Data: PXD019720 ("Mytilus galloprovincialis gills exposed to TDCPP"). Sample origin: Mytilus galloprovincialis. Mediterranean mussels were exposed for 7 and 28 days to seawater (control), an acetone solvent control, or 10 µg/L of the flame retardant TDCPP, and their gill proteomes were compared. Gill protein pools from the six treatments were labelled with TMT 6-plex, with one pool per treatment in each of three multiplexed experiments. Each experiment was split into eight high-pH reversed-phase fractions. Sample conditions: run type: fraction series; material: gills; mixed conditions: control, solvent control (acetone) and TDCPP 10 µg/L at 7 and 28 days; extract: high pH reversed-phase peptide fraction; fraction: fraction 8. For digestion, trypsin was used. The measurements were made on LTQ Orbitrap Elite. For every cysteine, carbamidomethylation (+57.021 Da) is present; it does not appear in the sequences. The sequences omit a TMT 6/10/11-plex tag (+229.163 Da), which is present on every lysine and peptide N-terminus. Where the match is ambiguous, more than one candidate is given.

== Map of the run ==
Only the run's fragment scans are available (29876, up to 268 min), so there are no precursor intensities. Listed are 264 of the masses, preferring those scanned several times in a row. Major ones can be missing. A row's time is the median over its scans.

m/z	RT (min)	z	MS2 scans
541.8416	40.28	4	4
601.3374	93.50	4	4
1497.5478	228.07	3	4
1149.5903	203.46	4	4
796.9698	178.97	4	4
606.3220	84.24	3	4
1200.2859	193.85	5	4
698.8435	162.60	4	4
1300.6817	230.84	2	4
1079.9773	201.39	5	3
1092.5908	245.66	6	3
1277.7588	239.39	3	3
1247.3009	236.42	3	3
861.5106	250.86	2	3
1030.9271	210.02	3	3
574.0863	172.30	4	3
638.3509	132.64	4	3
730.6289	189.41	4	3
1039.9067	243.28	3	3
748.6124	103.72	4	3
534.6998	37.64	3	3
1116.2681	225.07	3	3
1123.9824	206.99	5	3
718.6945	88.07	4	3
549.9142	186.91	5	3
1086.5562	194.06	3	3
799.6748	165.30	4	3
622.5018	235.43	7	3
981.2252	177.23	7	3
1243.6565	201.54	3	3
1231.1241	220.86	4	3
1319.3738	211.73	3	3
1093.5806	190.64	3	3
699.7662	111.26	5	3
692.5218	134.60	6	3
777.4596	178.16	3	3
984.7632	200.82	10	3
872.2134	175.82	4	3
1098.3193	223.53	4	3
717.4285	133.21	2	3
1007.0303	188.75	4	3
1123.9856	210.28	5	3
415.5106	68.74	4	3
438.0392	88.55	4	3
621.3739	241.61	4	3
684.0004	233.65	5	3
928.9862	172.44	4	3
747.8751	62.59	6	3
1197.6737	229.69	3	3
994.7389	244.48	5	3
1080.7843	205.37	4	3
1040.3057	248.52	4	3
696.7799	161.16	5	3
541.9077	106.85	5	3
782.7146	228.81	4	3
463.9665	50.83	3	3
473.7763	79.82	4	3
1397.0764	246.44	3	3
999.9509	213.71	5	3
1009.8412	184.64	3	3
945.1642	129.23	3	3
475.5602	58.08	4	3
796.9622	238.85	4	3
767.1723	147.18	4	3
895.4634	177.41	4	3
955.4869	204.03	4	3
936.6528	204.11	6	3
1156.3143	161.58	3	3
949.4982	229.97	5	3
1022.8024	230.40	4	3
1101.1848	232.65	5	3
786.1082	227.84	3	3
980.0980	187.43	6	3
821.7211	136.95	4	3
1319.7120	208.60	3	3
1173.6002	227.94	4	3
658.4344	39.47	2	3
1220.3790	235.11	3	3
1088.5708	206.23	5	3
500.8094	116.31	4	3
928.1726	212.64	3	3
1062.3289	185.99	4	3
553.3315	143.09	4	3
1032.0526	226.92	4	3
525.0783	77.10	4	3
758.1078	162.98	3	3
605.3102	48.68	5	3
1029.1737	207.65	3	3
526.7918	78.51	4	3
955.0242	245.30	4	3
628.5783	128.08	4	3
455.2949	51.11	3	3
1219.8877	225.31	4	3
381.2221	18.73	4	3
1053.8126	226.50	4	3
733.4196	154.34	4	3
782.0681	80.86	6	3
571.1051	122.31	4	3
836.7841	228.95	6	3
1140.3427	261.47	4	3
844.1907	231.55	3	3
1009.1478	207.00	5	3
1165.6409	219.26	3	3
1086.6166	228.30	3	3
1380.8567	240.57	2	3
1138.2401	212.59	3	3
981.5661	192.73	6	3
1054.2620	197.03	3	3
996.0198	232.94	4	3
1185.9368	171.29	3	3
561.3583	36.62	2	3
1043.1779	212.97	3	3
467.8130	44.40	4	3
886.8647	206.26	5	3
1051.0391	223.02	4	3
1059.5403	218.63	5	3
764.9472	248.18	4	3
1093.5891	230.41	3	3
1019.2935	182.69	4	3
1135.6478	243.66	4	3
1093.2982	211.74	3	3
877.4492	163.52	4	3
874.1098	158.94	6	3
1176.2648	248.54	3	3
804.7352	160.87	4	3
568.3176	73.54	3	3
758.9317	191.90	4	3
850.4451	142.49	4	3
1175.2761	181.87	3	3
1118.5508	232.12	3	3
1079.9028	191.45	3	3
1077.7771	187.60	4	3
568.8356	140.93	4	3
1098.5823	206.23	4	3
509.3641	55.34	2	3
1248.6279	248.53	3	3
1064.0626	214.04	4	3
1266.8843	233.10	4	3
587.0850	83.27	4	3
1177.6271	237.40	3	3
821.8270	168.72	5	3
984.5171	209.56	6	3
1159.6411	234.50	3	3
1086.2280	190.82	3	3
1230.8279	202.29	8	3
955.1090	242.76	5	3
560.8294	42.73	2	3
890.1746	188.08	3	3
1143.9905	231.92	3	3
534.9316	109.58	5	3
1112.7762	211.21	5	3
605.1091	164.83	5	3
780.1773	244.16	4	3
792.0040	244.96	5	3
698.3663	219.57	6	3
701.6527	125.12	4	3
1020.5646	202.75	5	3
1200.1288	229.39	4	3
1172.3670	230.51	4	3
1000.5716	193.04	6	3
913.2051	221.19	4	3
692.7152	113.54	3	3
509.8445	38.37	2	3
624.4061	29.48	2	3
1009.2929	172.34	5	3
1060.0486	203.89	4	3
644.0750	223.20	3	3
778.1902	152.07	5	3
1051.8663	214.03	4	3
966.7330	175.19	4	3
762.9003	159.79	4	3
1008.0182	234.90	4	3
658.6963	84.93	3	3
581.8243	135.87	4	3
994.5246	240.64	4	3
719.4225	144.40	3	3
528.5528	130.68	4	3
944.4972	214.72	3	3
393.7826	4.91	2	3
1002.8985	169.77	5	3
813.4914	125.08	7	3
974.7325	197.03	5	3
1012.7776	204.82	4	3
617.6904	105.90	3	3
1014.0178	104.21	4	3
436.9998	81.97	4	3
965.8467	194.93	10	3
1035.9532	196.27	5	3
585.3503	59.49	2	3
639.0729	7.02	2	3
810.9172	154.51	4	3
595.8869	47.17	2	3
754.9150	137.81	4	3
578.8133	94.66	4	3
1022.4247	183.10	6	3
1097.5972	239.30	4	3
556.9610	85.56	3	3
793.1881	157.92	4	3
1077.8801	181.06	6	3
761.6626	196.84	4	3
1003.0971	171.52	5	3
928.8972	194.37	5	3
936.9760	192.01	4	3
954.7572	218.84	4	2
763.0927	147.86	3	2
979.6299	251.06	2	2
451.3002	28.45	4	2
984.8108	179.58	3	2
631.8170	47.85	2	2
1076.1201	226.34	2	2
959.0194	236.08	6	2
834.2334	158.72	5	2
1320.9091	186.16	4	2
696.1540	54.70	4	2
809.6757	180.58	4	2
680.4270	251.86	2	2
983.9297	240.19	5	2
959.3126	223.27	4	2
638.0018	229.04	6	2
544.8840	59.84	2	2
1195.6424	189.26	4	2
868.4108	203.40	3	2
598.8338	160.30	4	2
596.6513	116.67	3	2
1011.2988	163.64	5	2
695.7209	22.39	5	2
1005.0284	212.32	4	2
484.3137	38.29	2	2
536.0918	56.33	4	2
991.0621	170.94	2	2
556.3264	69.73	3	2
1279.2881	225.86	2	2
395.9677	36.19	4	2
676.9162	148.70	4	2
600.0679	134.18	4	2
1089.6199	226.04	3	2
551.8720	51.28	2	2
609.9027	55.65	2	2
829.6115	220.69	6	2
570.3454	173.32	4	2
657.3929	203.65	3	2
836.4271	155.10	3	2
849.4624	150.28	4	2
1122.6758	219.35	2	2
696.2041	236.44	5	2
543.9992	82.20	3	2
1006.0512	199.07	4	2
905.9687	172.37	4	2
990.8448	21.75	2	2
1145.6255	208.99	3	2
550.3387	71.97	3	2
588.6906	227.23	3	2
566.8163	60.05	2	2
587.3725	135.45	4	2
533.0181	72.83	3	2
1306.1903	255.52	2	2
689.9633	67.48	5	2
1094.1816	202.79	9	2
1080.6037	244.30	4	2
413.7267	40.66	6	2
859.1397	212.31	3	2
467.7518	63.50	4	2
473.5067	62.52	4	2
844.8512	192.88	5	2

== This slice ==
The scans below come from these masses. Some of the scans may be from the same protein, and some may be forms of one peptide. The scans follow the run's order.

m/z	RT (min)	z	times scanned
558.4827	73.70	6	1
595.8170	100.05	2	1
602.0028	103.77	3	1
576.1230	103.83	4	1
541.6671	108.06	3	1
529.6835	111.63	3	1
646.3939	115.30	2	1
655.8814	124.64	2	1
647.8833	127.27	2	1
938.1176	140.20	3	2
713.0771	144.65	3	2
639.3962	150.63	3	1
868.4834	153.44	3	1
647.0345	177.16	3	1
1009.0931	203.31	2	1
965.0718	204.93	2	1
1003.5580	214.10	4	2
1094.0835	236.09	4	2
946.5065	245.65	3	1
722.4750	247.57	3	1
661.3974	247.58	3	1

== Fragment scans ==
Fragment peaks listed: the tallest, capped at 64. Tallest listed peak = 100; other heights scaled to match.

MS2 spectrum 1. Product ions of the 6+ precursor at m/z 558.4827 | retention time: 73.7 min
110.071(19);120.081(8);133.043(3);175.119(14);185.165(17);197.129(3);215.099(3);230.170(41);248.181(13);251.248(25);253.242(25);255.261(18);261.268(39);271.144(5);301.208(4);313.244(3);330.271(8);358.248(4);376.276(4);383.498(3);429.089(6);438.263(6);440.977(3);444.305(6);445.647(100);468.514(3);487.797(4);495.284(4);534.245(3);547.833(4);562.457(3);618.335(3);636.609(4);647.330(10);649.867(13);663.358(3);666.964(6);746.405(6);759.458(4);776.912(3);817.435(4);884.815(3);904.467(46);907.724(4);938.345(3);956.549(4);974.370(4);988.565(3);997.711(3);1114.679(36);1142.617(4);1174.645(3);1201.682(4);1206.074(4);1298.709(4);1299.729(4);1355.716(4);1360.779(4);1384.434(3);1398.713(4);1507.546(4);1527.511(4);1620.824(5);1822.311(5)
Matched peaks: y1 +R 175.119 | y6 988.565 | y8 +VN 1201.682 | y9++ +P 649.867 | b1 +A 301.208 | b3++ +GK 358.248 | b4++ +C 438.263 | b5++ +V 487.797 | b10++ 776.912 | Imm-H 110.071 | Imm-F 120.081 | Imm-C(cam) 133.043 | intact tag 230.170
ID: AGKCVFSTQDHKPVNPTEKER picked at isotope +1
Match confidence: fairly confident
Source protein: Protein phosphatase 1B (MGAL_10B087211, A0A8B6FGQ8)

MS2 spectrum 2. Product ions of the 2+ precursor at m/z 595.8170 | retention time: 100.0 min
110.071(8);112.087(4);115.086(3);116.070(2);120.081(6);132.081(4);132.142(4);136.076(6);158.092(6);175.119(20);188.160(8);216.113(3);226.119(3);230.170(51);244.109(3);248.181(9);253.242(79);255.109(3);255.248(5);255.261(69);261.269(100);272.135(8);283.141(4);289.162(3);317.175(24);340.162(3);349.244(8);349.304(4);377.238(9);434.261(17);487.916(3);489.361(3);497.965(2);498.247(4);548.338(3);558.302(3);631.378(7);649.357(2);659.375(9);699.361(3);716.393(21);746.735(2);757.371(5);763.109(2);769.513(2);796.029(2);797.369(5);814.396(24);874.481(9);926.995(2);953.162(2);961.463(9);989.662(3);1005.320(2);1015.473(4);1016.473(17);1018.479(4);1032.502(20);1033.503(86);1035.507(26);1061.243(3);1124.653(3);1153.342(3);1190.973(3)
Matched peaks: y1 +R 175.119 | y2 +N 289.162 | y6 757.371 | y7 +G 814.396 | b1 +F 377.238 | b2 +G 434.261 | b4 +PQ 659.375 | b5 +G 716.393 | y1-NH3 158.092 | y2-NH3 272.135 | y7-NH3 797.369 | b5-NH3 699.361 | a1 349.244 | a4 631.378 | Imm-R-NH3 112.087 | Imm-F 120.081 | intact tag 230.170
ID: FGPQGWNR
Match confidence: confident
Source protein: Dynein heavy chain, axonemal (MGAL_10B063050, A0A8B6DPS1)

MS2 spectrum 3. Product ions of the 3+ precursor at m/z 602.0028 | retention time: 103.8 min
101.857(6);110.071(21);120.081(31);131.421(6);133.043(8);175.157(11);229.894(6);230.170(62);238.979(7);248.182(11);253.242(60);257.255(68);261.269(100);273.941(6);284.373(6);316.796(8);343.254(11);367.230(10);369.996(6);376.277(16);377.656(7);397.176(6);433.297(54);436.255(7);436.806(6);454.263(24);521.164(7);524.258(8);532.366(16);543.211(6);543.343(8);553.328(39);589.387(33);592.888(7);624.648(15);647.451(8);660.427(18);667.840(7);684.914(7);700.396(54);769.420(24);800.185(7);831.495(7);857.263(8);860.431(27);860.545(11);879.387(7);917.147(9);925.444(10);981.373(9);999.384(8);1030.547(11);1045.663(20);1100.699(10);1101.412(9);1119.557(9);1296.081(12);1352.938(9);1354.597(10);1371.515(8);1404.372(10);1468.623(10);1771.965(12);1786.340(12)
Matched peaks: y1 +K 376.277 | y2 +G 433.297 | y3 +V 532.366 | y4 +G 589.387 | y5 +A 660.427 | y7 +GN 831.495 | b1 +H 367.230 | b2 +S 454.263 | b3 +V 553.328 | b4 +F 700.396 | b5 +C 860.431 | b7 +LG 1030.547 | b2-H2O 436.255 | Imm-H 110.071 | Imm-F 120.081 | Imm-C(cam) 133.043 | intact tag 230.170
ID: HSVFCLGNAGVGK
Match confidence: confident
Source protein: Dynein heavy chain, axonemal (MGAL_10B063050, A0A8B6DPS1)

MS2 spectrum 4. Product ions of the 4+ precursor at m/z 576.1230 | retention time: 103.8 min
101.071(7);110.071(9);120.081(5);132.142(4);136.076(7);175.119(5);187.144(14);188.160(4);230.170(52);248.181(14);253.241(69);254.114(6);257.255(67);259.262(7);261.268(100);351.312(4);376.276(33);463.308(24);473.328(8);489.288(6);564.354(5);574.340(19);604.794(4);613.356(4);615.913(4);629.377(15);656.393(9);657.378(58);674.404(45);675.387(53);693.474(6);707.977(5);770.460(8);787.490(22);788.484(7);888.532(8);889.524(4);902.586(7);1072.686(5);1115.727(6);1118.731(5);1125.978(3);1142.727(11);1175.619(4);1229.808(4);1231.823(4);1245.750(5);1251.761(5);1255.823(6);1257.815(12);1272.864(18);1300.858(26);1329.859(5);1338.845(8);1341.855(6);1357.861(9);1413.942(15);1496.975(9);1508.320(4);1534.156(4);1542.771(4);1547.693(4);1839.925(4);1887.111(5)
Matched peaks: y1 +K 376.276 | y2 +S 463.308 | y4 +QT(-18.01) 674.404 | y5 +L 787.490 | y6 +T 888.532 | b6 1300.858 | b7 +L 1413.942 | y4-H2O 656.393 | y4-NH3 657.378 | y5-NH3 770.460 | b8-H2O 1496.975 | a6 1272.864 | Imm-Q 101.071 | intact tag 230.170
ID: KKDLGALTLQT(-18.01)SK
Match confidence: tentative
Source protein: Profilin (MGAL_10B041021, A0A8B6FT25), if the peptide is right

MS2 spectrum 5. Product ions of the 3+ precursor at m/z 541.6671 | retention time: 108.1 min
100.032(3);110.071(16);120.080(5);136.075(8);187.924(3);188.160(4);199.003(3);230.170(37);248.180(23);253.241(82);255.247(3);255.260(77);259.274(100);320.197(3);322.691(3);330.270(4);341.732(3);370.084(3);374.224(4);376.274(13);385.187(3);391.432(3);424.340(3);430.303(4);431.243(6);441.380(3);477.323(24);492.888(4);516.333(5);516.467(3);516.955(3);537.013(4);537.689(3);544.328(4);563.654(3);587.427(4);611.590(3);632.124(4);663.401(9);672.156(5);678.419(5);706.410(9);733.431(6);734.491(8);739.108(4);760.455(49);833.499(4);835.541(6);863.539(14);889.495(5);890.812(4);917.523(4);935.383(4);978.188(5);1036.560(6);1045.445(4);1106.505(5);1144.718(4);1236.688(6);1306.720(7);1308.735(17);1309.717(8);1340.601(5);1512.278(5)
Matched peaks: y1 +K 376.274 | y2 +T 477.323 | y3 +W 663.401 | y4 +P 760.455 | y5 +E 889.495 | y6 +F 1036.560 | b1 +K 587.427 | b2 +F 734.491 | b3 +E 863.539 | a3 835.541 | PWT internal 385.187 | Imm-F 120.080 | intact tag 230.170
ID: KFEPWTK
Match confidence: confident
Source protein: Dynein heavy chain, axonemal (MGAL_10B063050, A0A8B6DPS1)

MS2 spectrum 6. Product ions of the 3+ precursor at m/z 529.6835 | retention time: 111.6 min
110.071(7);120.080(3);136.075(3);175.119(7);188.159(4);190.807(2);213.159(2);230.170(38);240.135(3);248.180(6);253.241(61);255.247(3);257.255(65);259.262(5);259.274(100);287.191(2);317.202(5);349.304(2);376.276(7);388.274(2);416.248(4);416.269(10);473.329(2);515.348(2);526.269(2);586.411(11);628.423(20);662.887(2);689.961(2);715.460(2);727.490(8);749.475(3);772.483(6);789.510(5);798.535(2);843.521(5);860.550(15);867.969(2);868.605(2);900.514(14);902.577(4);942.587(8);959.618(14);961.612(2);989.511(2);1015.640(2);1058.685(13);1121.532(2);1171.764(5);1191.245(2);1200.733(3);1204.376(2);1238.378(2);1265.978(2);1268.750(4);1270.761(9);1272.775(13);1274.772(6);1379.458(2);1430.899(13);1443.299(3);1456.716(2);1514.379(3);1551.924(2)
Matched peaks: y1 +R 175.119 | y5 789.510 | y6 +A 860.550 | y7 +V 959.618 | y8 +V 1058.685 | y9 +L 1171.764 | b1 +S 317.202 | b2 +V 416.269 | b4 +LV 628.423 | b5 +V 727.490 | b6 +A 798.535 | b8 +GS 942.587 | y2-NH3 515.348 | y4-NH3 715.460 | y5-NH3 772.483 | y6-NH3 843.521 | a2 388.274 | intact tag 230.170
ID: SVLVVAGSLKR
Match confidence: confident
Source protein: Dynein heavy chain, axonemal (MGAL_10B063050, A0A8B6DPS1)

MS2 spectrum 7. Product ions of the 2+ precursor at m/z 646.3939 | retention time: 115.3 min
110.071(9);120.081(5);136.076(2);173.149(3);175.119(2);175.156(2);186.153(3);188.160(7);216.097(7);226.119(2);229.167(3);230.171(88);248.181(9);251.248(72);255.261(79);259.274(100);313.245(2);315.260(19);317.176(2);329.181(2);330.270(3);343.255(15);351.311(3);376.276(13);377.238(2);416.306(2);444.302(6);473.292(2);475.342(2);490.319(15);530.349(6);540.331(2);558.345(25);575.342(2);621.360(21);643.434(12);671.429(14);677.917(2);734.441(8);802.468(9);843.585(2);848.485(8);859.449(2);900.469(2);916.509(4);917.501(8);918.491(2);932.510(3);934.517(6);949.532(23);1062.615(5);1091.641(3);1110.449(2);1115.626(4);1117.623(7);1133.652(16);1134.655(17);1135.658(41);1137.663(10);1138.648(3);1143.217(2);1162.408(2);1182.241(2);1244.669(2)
Matched peaks: y1 +K 376.276 | y2 +N 490.319 | y3 +M 621.360 | y4 +I 734.441 | y5 +N 848.485 | y6 +T 949.532 | b1 +I 343.255 | b2 +T 444.302 | b3 +N 558.345 | b4 +I 671.429 | b5 +M 802.468 | b6 +N 916.509 | y2-NH3 473.292 | y6-NH3 932.510 | b3-H2O 540.331 | a1 315.260 | a2 416.306 | a3 530.349 | a4 643.434 | TNI internal 329.181 | intact tag 230.171
ID: ITNIMNK
Match confidence: confident
Source protein: Dynein heavy chain, axonemal (MGAL_10B063050, A0A8B6DPS1)

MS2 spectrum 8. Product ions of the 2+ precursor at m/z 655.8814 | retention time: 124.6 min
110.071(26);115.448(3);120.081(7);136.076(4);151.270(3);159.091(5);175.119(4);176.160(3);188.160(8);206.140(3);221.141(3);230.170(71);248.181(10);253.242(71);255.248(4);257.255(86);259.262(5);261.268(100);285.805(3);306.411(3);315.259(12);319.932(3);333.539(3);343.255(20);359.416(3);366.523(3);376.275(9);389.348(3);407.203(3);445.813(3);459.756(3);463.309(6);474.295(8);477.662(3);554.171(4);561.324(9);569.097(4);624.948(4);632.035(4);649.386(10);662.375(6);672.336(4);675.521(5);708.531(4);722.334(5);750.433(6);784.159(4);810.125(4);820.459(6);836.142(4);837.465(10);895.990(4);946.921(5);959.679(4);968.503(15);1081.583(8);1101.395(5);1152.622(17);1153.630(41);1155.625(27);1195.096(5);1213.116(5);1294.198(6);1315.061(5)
Matched peaks: y1 +K 376.275 | y2 +S 463.309 | y3 +W 649.386 | y4 +T 750.433 | y5 +S 837.465 | y6 +M 968.503 | b1 +L 343.255 | b2 +M 474.295 | b3 +S 561.324 | b4 +T 662.375 | a1 315.259 | Imm-W 159.091 | intact tag 230.170
ID: LMSTWSK
Match confidence: tentative
Other candidates: IMSTWSK (tentative)
I/L variants: identical fragment masses.
Source protein: a variant or close relative of Dynein heavy chain, axonemal (MGAL_10B063050, A0A8B6DPS1)

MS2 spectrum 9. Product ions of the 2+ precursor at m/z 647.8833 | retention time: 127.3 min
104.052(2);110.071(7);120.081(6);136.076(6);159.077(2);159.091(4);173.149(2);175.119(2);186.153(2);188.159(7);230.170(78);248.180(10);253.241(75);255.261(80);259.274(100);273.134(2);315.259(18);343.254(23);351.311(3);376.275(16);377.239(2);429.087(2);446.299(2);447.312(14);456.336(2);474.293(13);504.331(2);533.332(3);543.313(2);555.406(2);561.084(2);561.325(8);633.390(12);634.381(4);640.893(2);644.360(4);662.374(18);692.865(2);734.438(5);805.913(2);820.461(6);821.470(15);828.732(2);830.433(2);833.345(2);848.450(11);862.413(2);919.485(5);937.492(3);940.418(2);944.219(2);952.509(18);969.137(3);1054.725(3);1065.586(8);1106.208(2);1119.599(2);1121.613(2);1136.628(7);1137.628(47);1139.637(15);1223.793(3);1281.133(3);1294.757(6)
Matched peaks: y1 +K 376.275 | y2 +A 447.312 | y3 +W 633.390 | y4 +T 734.438 | y5 +S 821.470 | y6 +M 952.509 | b1 +L 343.254 | b2 +M 474.293 | b3 +S 561.325 | b4 +T 662.374 | b5 +W 848.450 | b6 +A 919.485 | b3-H2O 543.313 | b4-H2O 644.360 | b5-H2O 830.433 | a1 315.259 | a2 446.299 | a3 533.332 | a4 634.381 | a5 820.461 | precursor 1294.757 | Imm-M 104.052 | Imm-W 159.091 | intact tag 230.170
ID: LMSTWAK
Match confidence: confident
Source protein: Dynein heavy chain, axonemal (MGAL_10B063050, A0A8B6DPS1)

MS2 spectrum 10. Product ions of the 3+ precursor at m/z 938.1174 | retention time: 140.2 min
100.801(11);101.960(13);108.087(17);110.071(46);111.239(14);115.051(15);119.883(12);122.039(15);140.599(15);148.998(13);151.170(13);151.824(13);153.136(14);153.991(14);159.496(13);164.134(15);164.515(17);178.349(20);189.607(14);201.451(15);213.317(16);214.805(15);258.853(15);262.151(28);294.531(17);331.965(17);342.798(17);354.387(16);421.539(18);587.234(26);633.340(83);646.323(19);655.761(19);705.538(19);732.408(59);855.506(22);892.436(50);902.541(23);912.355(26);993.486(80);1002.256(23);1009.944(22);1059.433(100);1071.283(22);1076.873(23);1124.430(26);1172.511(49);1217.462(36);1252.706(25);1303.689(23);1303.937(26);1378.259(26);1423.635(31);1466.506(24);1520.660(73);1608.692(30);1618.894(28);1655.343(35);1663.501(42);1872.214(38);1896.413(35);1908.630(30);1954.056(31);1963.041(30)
Matched peaks: y2 +SR 262.151 | y8 912.355 | y9 +F 1059.433 | y10 +I 1172.511 | y12 +NH 1423.635 | y13 +P 1520.660 | b5 633.340 | b6 +V 732.408 | b7 +C 892.436 | b8 +T 993.486 | Imm-H 110.071
ID: SGSTAVCTIVSPNHIFFGNCGDSR
Match confidence: fairly confident
Source protein: Protein phosphatase 1B (MGAL_10B087211, A0A8B6FGQ8)

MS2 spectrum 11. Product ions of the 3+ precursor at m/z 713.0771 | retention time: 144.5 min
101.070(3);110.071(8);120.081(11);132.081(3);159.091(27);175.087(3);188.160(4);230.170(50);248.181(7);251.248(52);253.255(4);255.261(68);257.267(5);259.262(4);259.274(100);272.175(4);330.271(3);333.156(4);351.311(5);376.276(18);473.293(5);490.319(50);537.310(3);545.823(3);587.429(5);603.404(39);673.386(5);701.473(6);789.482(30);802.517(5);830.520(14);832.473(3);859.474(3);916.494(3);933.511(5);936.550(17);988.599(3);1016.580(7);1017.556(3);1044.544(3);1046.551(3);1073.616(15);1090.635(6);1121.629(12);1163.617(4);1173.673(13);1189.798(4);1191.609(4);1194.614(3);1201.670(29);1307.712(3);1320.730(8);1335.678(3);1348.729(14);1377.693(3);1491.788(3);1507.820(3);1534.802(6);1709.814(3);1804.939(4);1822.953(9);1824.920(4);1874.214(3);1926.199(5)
Matched peaks: y1 +K 376.276 | y2 +N 490.319 | y3 +I 603.404 | y4 +W 789.482 | y5 +F 936.550 | y7 +GQ 1121.629 | y8 +W 1307.712 | b1 +K 587.429 | b2 +N 701.473 | b3 +E 830.520 | b5 +WG 1073.616 | b5++ 537.310 | b6 +Q 1201.670 | b7 +F 1348.729 | y2-NH3 473.293 | a3 802.517 | a6 1173.673 | GQF internal 333.156 | Imm-Q 101.070 | Imm-F 120.081 | Imm-W 159.091 | intact tag 230.170
ID: KNEWGQFWINK
Match confidence: confident
Source protein: Maleylacetoacetate isomerase (MGAL_10B032754, A0A8B6HT34)

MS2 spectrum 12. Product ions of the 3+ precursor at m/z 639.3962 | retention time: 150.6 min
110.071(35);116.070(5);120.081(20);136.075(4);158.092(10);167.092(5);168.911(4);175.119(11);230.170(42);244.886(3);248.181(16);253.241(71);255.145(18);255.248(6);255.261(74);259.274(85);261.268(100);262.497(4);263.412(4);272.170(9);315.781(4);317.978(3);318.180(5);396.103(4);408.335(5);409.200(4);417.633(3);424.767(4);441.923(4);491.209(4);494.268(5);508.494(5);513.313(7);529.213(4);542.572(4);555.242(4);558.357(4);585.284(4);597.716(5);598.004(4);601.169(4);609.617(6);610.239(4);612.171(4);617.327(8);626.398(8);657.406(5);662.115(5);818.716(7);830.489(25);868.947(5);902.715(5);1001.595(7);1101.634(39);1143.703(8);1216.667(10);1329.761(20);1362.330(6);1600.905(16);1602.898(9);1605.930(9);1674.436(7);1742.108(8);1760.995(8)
Matched peaks: y1 +R 175.119 | y2 +P 272.170 | y4 +IQ 513.313 | y5 +L 626.398 | y7 +GF 830.489 | y10 +TGL 1101.634 | y11 +D 1216.667 | y12 +I 1329.761 | b7 1143.703 | y1-NH3 158.092 | y2-NH3 255.145 | LGF internal 318.180 | Imm-F 120.081 | intact tag 230.170
ID: KIDTGLGFLIQPR
Match confidence: confident
Source protein: Nitric oxide synthase 1 (MGAL_10B001280, A0A8B6G6T2)

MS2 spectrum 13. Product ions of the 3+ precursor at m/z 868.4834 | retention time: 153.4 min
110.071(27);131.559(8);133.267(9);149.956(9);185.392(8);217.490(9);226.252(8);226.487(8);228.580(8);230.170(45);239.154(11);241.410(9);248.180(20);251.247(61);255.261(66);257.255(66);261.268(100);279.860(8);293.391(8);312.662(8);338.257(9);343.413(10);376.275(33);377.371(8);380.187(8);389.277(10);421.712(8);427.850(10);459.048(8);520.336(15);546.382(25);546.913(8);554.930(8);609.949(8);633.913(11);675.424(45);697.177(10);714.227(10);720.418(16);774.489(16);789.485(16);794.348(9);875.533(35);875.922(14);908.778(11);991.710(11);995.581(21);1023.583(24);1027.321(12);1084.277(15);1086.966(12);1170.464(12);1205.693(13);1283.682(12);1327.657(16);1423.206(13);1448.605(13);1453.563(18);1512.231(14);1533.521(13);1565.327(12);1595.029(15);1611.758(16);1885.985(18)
Matched peaks: y1 +K 376.275 | y3 +GI 546.382 | y4 +E 675.424 | y5 +V 774.489 | y6 +T 875.533 | y10 1205.693 | b3 +SKD 789.485 | b5 +FS 1023.583 | intact tag 230.170
ID: SKDFSPFMSSGVTVEGIK
Match confidence: fairly confident
Source protein: Profilin (MGAL_10B041021, A0A8B6FT25)

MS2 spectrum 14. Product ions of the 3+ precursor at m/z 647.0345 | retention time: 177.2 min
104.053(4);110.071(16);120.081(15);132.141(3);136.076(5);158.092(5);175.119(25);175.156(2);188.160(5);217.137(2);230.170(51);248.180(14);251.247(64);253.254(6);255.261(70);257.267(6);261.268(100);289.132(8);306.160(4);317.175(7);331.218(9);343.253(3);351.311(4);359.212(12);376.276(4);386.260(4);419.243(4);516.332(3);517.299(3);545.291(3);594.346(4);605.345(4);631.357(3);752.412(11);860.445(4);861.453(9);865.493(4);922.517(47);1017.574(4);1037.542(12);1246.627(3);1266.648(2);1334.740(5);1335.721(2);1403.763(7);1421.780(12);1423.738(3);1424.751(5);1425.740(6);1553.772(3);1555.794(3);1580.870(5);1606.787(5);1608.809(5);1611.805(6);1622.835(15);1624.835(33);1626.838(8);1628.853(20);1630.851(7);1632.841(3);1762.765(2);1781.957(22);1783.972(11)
Matched peaks: y1 +R 175.119 | y2 +M 306.160 | y3 +I 419.243 | y5 +SV 605.345 | y6 +F 752.412 | y7 +L 865.493 | y8 +G 922.517 | y9 +D 1037.542 | y11 +WK 1580.870 | b1 +E 359.212 | b2 +W 545.291 | b4 +KD 1017.574 | b6++ +GL 594.346 | b7 +F 1334.740 | b8 +S 1421.780 | y1-NH3 158.092 | y2-NH3 289.132 | b8-H2O 1403.763 | a1 331.218 | a2 517.299 | Imm-M 104.053 | Imm-F 120.081 | intact tag 230.170
ID: EWKDGLFSVIMR
Match confidence: tentative
Other candidates: EWKDGLFSVLMR (tentative)
I/L variants: identical fragment masses.
Source protein: Dynein heavy chain, axonemal (MGAL_10B063050, A0A8B6DPS1)

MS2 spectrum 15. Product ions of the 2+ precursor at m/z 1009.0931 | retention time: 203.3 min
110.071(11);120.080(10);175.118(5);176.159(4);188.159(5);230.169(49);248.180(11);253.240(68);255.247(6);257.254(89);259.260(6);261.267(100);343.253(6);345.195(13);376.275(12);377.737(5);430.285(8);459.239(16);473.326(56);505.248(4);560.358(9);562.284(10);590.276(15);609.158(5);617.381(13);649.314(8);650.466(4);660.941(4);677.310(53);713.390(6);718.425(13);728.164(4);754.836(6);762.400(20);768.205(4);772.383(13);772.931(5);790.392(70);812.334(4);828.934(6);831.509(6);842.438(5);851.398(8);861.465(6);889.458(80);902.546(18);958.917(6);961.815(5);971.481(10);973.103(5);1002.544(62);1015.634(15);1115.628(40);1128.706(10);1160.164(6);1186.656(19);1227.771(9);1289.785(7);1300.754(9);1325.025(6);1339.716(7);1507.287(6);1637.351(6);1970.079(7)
Matched peaks: y1 +K 376.275 | y2 +P 473.326 | y3 +S 560.358 | y4 +G 617.381 | y5 +T 718.425 | y6 +L 831.509 | y7 +A 902.546 | y8 +I 1015.634 | y9 +I 1128.706 | y10 +V 1227.771 | b1 +D 345.195 | b2 +N 459.239 | b3 +M 590.276 | b4 +S 677.310 | b5 +I 790.392 | b6 +V 889.458 | b7 +I 1002.544 | b8 +I 1115.628 | b9 +A 1186.656 | b5-H2O 772.383 | a3 562.284 | a4 649.314 | a5 762.400 | a6 861.465 | intact tag 230.169
ID: DNMSIVIIALTGSPK
Match confidence: confident
Source protein: Protein phosphatase 1B (MGAL_10B087211, A0A8B6FGQ8)

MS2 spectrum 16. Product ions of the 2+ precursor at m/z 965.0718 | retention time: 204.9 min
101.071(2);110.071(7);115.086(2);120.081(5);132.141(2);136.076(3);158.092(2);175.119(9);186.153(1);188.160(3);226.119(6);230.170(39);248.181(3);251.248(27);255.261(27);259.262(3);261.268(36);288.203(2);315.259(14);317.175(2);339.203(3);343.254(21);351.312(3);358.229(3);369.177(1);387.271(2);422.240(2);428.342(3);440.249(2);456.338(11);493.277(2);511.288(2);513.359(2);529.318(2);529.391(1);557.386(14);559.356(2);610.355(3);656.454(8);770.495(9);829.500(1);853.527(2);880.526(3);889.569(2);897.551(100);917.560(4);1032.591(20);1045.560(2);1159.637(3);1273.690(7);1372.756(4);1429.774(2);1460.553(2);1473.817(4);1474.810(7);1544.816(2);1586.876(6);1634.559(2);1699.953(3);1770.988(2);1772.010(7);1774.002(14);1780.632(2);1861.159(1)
Matched peaks: y1 +R 175.119 | y2 +L 288.203 | y3 +V 387.271 | y5 +TA 559.356 | y8 +PQL 897.551 | y10 +FD 1159.637 | y11 +N 1273.690 | y12 +V 1372.756 | y13 +T 1473.817 | y14 +I 1586.876 | b1 +L 343.254 | b2 +I 456.338 | b3 +T 557.386 | b4 +V 656.454 | b5 +N 770.495 | b6 +F 917.560 | b7 +D 1032.591 | y1-NH3 158.092 | y8-NH3 880.526 | a1 315.259 | a2 428.342 | a3 529.391 | a6 889.569 | PQ internal 226.119 | PQL internal 339.203 | PQLT internal 440.249 | PQLTA internal 511.288 | PQLTAV internal 610.355 | Imm-Q 101.071 | Imm-F 120.081 | intact tag 230.170 | y13 13C 1474.810
ID: LITVNFDPQLTAVLR
Match confidence: confident
Source protein: a variant or close relative of Dynein heavy chain, axonemal (MGAL_10B063050, A0A8B6DPS1)

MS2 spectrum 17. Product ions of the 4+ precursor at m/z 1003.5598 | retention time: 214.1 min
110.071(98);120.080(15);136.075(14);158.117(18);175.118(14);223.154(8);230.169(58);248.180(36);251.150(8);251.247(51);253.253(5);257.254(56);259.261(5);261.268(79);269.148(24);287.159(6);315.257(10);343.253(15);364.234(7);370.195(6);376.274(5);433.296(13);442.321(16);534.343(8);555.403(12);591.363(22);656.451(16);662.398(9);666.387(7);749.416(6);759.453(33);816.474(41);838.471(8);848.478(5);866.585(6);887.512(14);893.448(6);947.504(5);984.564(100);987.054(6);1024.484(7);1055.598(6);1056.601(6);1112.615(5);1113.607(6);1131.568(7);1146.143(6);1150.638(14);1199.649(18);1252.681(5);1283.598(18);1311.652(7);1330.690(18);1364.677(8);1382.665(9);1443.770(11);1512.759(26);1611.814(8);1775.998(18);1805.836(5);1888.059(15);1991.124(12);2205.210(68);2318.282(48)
Matched peaks: y1 +K 376.274 | y2 +G 433.296 | y3 +T 534.343 | y4 +G 591.363 | y5 +A 662.398 | y6 +P 759.453 | y7 +G 816.474 | y8 +A 887.512 | y9 +P 984.564 | y10 +A 1055.598 | y11 +G 1112.615 | y12 +S 1199.649 | y13 +M 1330.690 | y14 +I 1443.770 | b1 +L 343.253 | b2 +V 442.321 | b3 +I 555.403 | b4 +T 656.451 | b6 +PL 866.585 | b13 1775.998 | b17 2205.210 | b18 +L 2318.282 | b15-NH3++ 987.054 | b18-H2O++ 1150.638 | a1 315.257 | LH-CO internal 223.154 | LH internal 251.150 | LHL internal 364.234 | Imm-H 110.071 | Imm-Y 136.075 | intact tag 230.169 | y10 13C 1056.601
ID: LVITPLTDRCYITLTQSLHLIMSGAPAGPAGTGK
Match confidence: confident
Source protein: Dynein heavy chain, axonemal (MGAL_10B063050, A0A8B6DPS1)

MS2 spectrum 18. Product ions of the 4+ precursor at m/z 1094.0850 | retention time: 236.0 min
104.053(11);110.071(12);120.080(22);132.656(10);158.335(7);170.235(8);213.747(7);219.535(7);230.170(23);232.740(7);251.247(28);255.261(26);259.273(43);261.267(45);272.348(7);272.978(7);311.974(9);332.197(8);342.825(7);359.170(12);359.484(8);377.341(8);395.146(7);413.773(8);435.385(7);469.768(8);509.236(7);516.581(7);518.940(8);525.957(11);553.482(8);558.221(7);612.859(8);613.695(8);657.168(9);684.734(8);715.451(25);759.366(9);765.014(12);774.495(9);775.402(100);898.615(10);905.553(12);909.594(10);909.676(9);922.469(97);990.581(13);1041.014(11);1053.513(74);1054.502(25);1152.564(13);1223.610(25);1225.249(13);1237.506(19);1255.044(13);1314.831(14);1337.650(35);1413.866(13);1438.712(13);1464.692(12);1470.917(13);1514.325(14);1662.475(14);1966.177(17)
Matched peaks: y4 715.451 | y7 +LEK 1314.831 | y9 +GV 1470.917 | y13++ 990.581 | b5 775.402 | b6 +F 922.469 | b7 +M 1053.513 | b8 +V 1152.564 | b9 +A 1223.610 | b10 +N 1337.650 | PFN internal 359.170 | Imm-M 104.053 | Imm-H 110.071 | Imm-F 120.080 | intact tag 230.170
ID: SLTEDFMVANVPFNFYTTSHMLQGVLEKPLEK
Match confidence: fairly confident
Source protein: a variant or close relative of Dynein heavy chain, axonemal (MGAL_10B063050, A0A8B6DPS1)

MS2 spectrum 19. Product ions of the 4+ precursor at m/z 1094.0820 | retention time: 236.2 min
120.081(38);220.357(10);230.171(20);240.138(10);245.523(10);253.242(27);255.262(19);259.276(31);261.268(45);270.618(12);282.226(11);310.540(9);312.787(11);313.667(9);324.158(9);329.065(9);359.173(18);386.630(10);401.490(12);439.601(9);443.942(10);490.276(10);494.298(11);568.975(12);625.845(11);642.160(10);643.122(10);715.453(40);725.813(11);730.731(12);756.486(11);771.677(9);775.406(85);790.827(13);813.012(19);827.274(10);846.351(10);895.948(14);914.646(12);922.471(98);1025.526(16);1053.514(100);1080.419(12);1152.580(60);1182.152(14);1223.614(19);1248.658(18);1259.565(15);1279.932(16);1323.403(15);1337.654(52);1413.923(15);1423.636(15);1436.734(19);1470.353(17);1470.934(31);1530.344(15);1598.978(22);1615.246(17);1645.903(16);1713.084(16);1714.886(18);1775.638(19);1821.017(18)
Same precursor as scan 18 and at about the same time. The peaks in common include scan 18's b5, b6, b7, b8, b9, b10, y4 and y9.
Matched peaks: y4 715.453 | y8 1413.923 | y9 +G 1470.934 | y10 +Q 1598.978 | b5 775.406 | b6 +F 922.471 | b7 +M 1053.514 | b8 +V 1152.580 | b9 +A 1223.614 | b10 +N 1337.654 | b11 +V 1436.734 | PFN internal 359.173 | Imm-F 120.081 | intact tag 230.171
ID: SLTEDFMVANVPFNFYTTSHMLQGVLEKPLEK
Match confidence: fairly confident
Source protein: a variant or close relative of Dynein heavy chain, axonemal (MGAL_10B063050, A0A8B6DPS1)

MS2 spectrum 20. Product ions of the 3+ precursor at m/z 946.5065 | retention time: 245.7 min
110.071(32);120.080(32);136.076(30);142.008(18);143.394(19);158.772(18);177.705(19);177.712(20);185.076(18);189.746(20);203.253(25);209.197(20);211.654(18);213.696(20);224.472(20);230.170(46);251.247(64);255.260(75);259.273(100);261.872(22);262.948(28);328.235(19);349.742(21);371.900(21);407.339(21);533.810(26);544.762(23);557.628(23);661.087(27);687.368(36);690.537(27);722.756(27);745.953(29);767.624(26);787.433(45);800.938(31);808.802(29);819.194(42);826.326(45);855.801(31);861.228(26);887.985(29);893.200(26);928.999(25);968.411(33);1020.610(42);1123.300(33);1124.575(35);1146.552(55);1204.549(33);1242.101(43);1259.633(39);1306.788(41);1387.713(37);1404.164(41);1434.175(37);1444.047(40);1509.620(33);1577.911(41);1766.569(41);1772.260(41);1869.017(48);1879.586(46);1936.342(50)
Matched peaks: y11 1124.575 | b3 +FYF 687.368 | b8 1146.552 | b9 +L 1259.633 | Imm-F 120.080 | Imm-Y 136.076 | intact tag 230.170
ID: FYFVSSADLLDILSNGNNPPVVAR
Match confidence: tentative
Source protein: Dynein heavy chain, axonemal (MGAL_10B063050, A0A8B6DPS1), if the peptide is right

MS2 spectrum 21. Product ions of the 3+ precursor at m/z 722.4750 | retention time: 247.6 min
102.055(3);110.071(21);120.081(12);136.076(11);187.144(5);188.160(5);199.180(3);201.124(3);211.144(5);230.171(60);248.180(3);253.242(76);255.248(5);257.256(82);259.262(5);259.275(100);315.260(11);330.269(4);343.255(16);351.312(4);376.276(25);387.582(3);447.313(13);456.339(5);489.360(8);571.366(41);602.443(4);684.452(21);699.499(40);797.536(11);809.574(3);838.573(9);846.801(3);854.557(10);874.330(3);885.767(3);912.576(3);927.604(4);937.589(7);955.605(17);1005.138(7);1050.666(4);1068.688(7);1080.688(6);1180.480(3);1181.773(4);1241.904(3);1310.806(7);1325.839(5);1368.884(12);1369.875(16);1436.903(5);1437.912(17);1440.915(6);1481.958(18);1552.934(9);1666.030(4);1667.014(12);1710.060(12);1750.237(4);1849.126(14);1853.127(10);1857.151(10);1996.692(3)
Matched peaks: y1 +K 376.276 | y2 +I 489.360 | y3 +L 602.443 | y4 +P 699.499 | y10 1368.884 | y11 +L 1481.958 | b1 +L 343.255 | b2 +L 456.339 | b3 +D 571.366 | b4 +I 684.452 | b5 +L 797.536 | b6 +G 854.557 | b7 +T 955.605 | b8 +L 1068.688 | b9 +L 1181.773 | b10 +E 1310.806 | y5-NH3 838.573 | b7-H2O 937.589 | a1 315.260 | a7 927.604 | Imm-E 102.055 | intact tag 230.171 | y10 13C 1369.875
ID: LLDILGTLLERPLIK
Match confidence: confident
Source protein: Dynein heavy chain, axonemal (MGAL_10B063050, A0A8B6DPS1)

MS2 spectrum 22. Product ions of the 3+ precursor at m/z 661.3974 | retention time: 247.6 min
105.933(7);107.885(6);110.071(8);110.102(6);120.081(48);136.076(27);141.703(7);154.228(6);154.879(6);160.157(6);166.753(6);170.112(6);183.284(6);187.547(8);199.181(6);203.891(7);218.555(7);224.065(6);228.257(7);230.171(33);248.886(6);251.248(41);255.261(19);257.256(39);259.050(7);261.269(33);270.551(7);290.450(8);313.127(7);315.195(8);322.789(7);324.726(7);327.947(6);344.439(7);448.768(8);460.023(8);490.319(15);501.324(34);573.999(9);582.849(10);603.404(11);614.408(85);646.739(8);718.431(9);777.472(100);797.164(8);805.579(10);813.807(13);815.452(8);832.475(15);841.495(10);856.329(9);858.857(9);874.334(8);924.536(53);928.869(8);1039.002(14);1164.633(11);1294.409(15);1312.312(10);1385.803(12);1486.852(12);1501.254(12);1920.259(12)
Matched peaks: y2 +NK 490.319 | y3 +L 603.404 | y4 +D 718.431 | y5 +N 832.475 | y12++ 841.495 | b3 +ASL 501.324 | b4 +L 614.408 | b5 +Y 777.472 | b6 +F 924.536 | y5-NH3 815.452 | Imm-F 120.081 | Imm-Y 136.076 | intact tag 230.171
ID: ASLLYFILNDLNK
Match confidence: confident
Source protein: Dynein heavy chain, axonemal (MGAL_10B063050, A0A8B6DPS1)

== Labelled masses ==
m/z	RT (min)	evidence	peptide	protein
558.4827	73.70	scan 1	AGKCVFSTQDHKPVNPTEKER picked at isotope +1	Protein phosphatase 1B (A0A8B6FGQ8)
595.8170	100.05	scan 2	FGPQGWNR	Dynein heavy chain, axonemal (A0A8B6DPS1)
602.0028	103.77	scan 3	HSVFCLGNAGVGK	Dynein heavy chain, axonemal (A0A8B6DPS1)
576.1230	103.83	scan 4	KKDLGALTLQT(-18.01)SK (only a guess)	Profilin (A0A8B6FT25), if the peptide is right
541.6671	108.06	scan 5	KFEPWTK	Dynein heavy chain, axonemal (A0A8B6DPS1)
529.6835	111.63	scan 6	SVLVVAGSLKR	Dynein heavy chain, axonemal (A0A8B6DPS1)
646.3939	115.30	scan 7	ITNIMNK	Dynein heavy chain, axonemal (A0A8B6DPS1)
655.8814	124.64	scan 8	LMSTWSK (I or L uncertain)	a variant or close relative of Dynein heavy chain, axonemal (A0A8B6DPS1)
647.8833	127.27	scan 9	LMSTWAK	Dynein heavy chain, axonemal (A0A8B6DPS1)
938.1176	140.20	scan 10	SGSTAVCTIVSPNHIFFGNCGDSR	Protein phosphatase 1B (A0A8B6FGQ8)
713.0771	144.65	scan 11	KNEWGQFWINK	Maleylacetoacetate isomerase (A0A8B6HT34)
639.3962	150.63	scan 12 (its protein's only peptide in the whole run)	KIDTGLGFLIQPR	Nitric oxide synthase 1 (A0A8B6G6T2) (rests on one peptide)
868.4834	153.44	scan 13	SKDFSPFMSSGVTVEGIK	Profilin (A0A8B6FT25)
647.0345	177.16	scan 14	EWKDGLFSVIMR (I or L uncertain)	Dynein heavy chain, axonemal (A0A8B6DPS1)
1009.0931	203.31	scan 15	DNMSIVIIALTGSPK	Protein phosphatase 1B (A0A8B6FGQ8)
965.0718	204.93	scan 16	LITVNFDPQLTAVLR	a variant or close relative of Dynein heavy chain, axonemal (A0A8B6DPS1)
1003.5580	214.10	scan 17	LVITPLTDRCYITLTQSLHLIMSGAPAGPAGTGK	Dynein heavy chain, axonemal (A0A8B6DPS1)
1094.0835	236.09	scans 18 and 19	SLTEDFMVANVPFNFYTTSHMLQGVLEKPLEK	a variant or close relative of Dynein heavy chain, axonemal (A0A8B6DPS1)
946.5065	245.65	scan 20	FYFVSSADLLDILSNGNNPPVVAR (uncertain)	Dynein heavy chain, axonemal (A0A8B6DPS1), if the peptide is right
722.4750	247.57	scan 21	LLDILGTLLERPLIK	Dynein heavy chain, axonemal (A0A8B6DPS1)
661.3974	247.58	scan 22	ASLLYFILNDLNK	Dynein heavy chain, axonemal (A0A8B6DPS1)

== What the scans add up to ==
- Scans 1, 10 and 15: 3 peptides of Protein phosphatase 1B (MGAL_10B087211, A0A8B6FGQ8). These scans cover residues 132-155, 161-181 and 289-303 of its 397 residues.
- Scans 2, 3, 5, 6, 7, 8, 9, 14, 16, 17, 18, 19, 21 and 22: 13 peptides of Dynein heavy chain, axonemal (MGAL_10B063050, A0A8B6DPS1) or of its close relatives. Scan 20 may belong here too.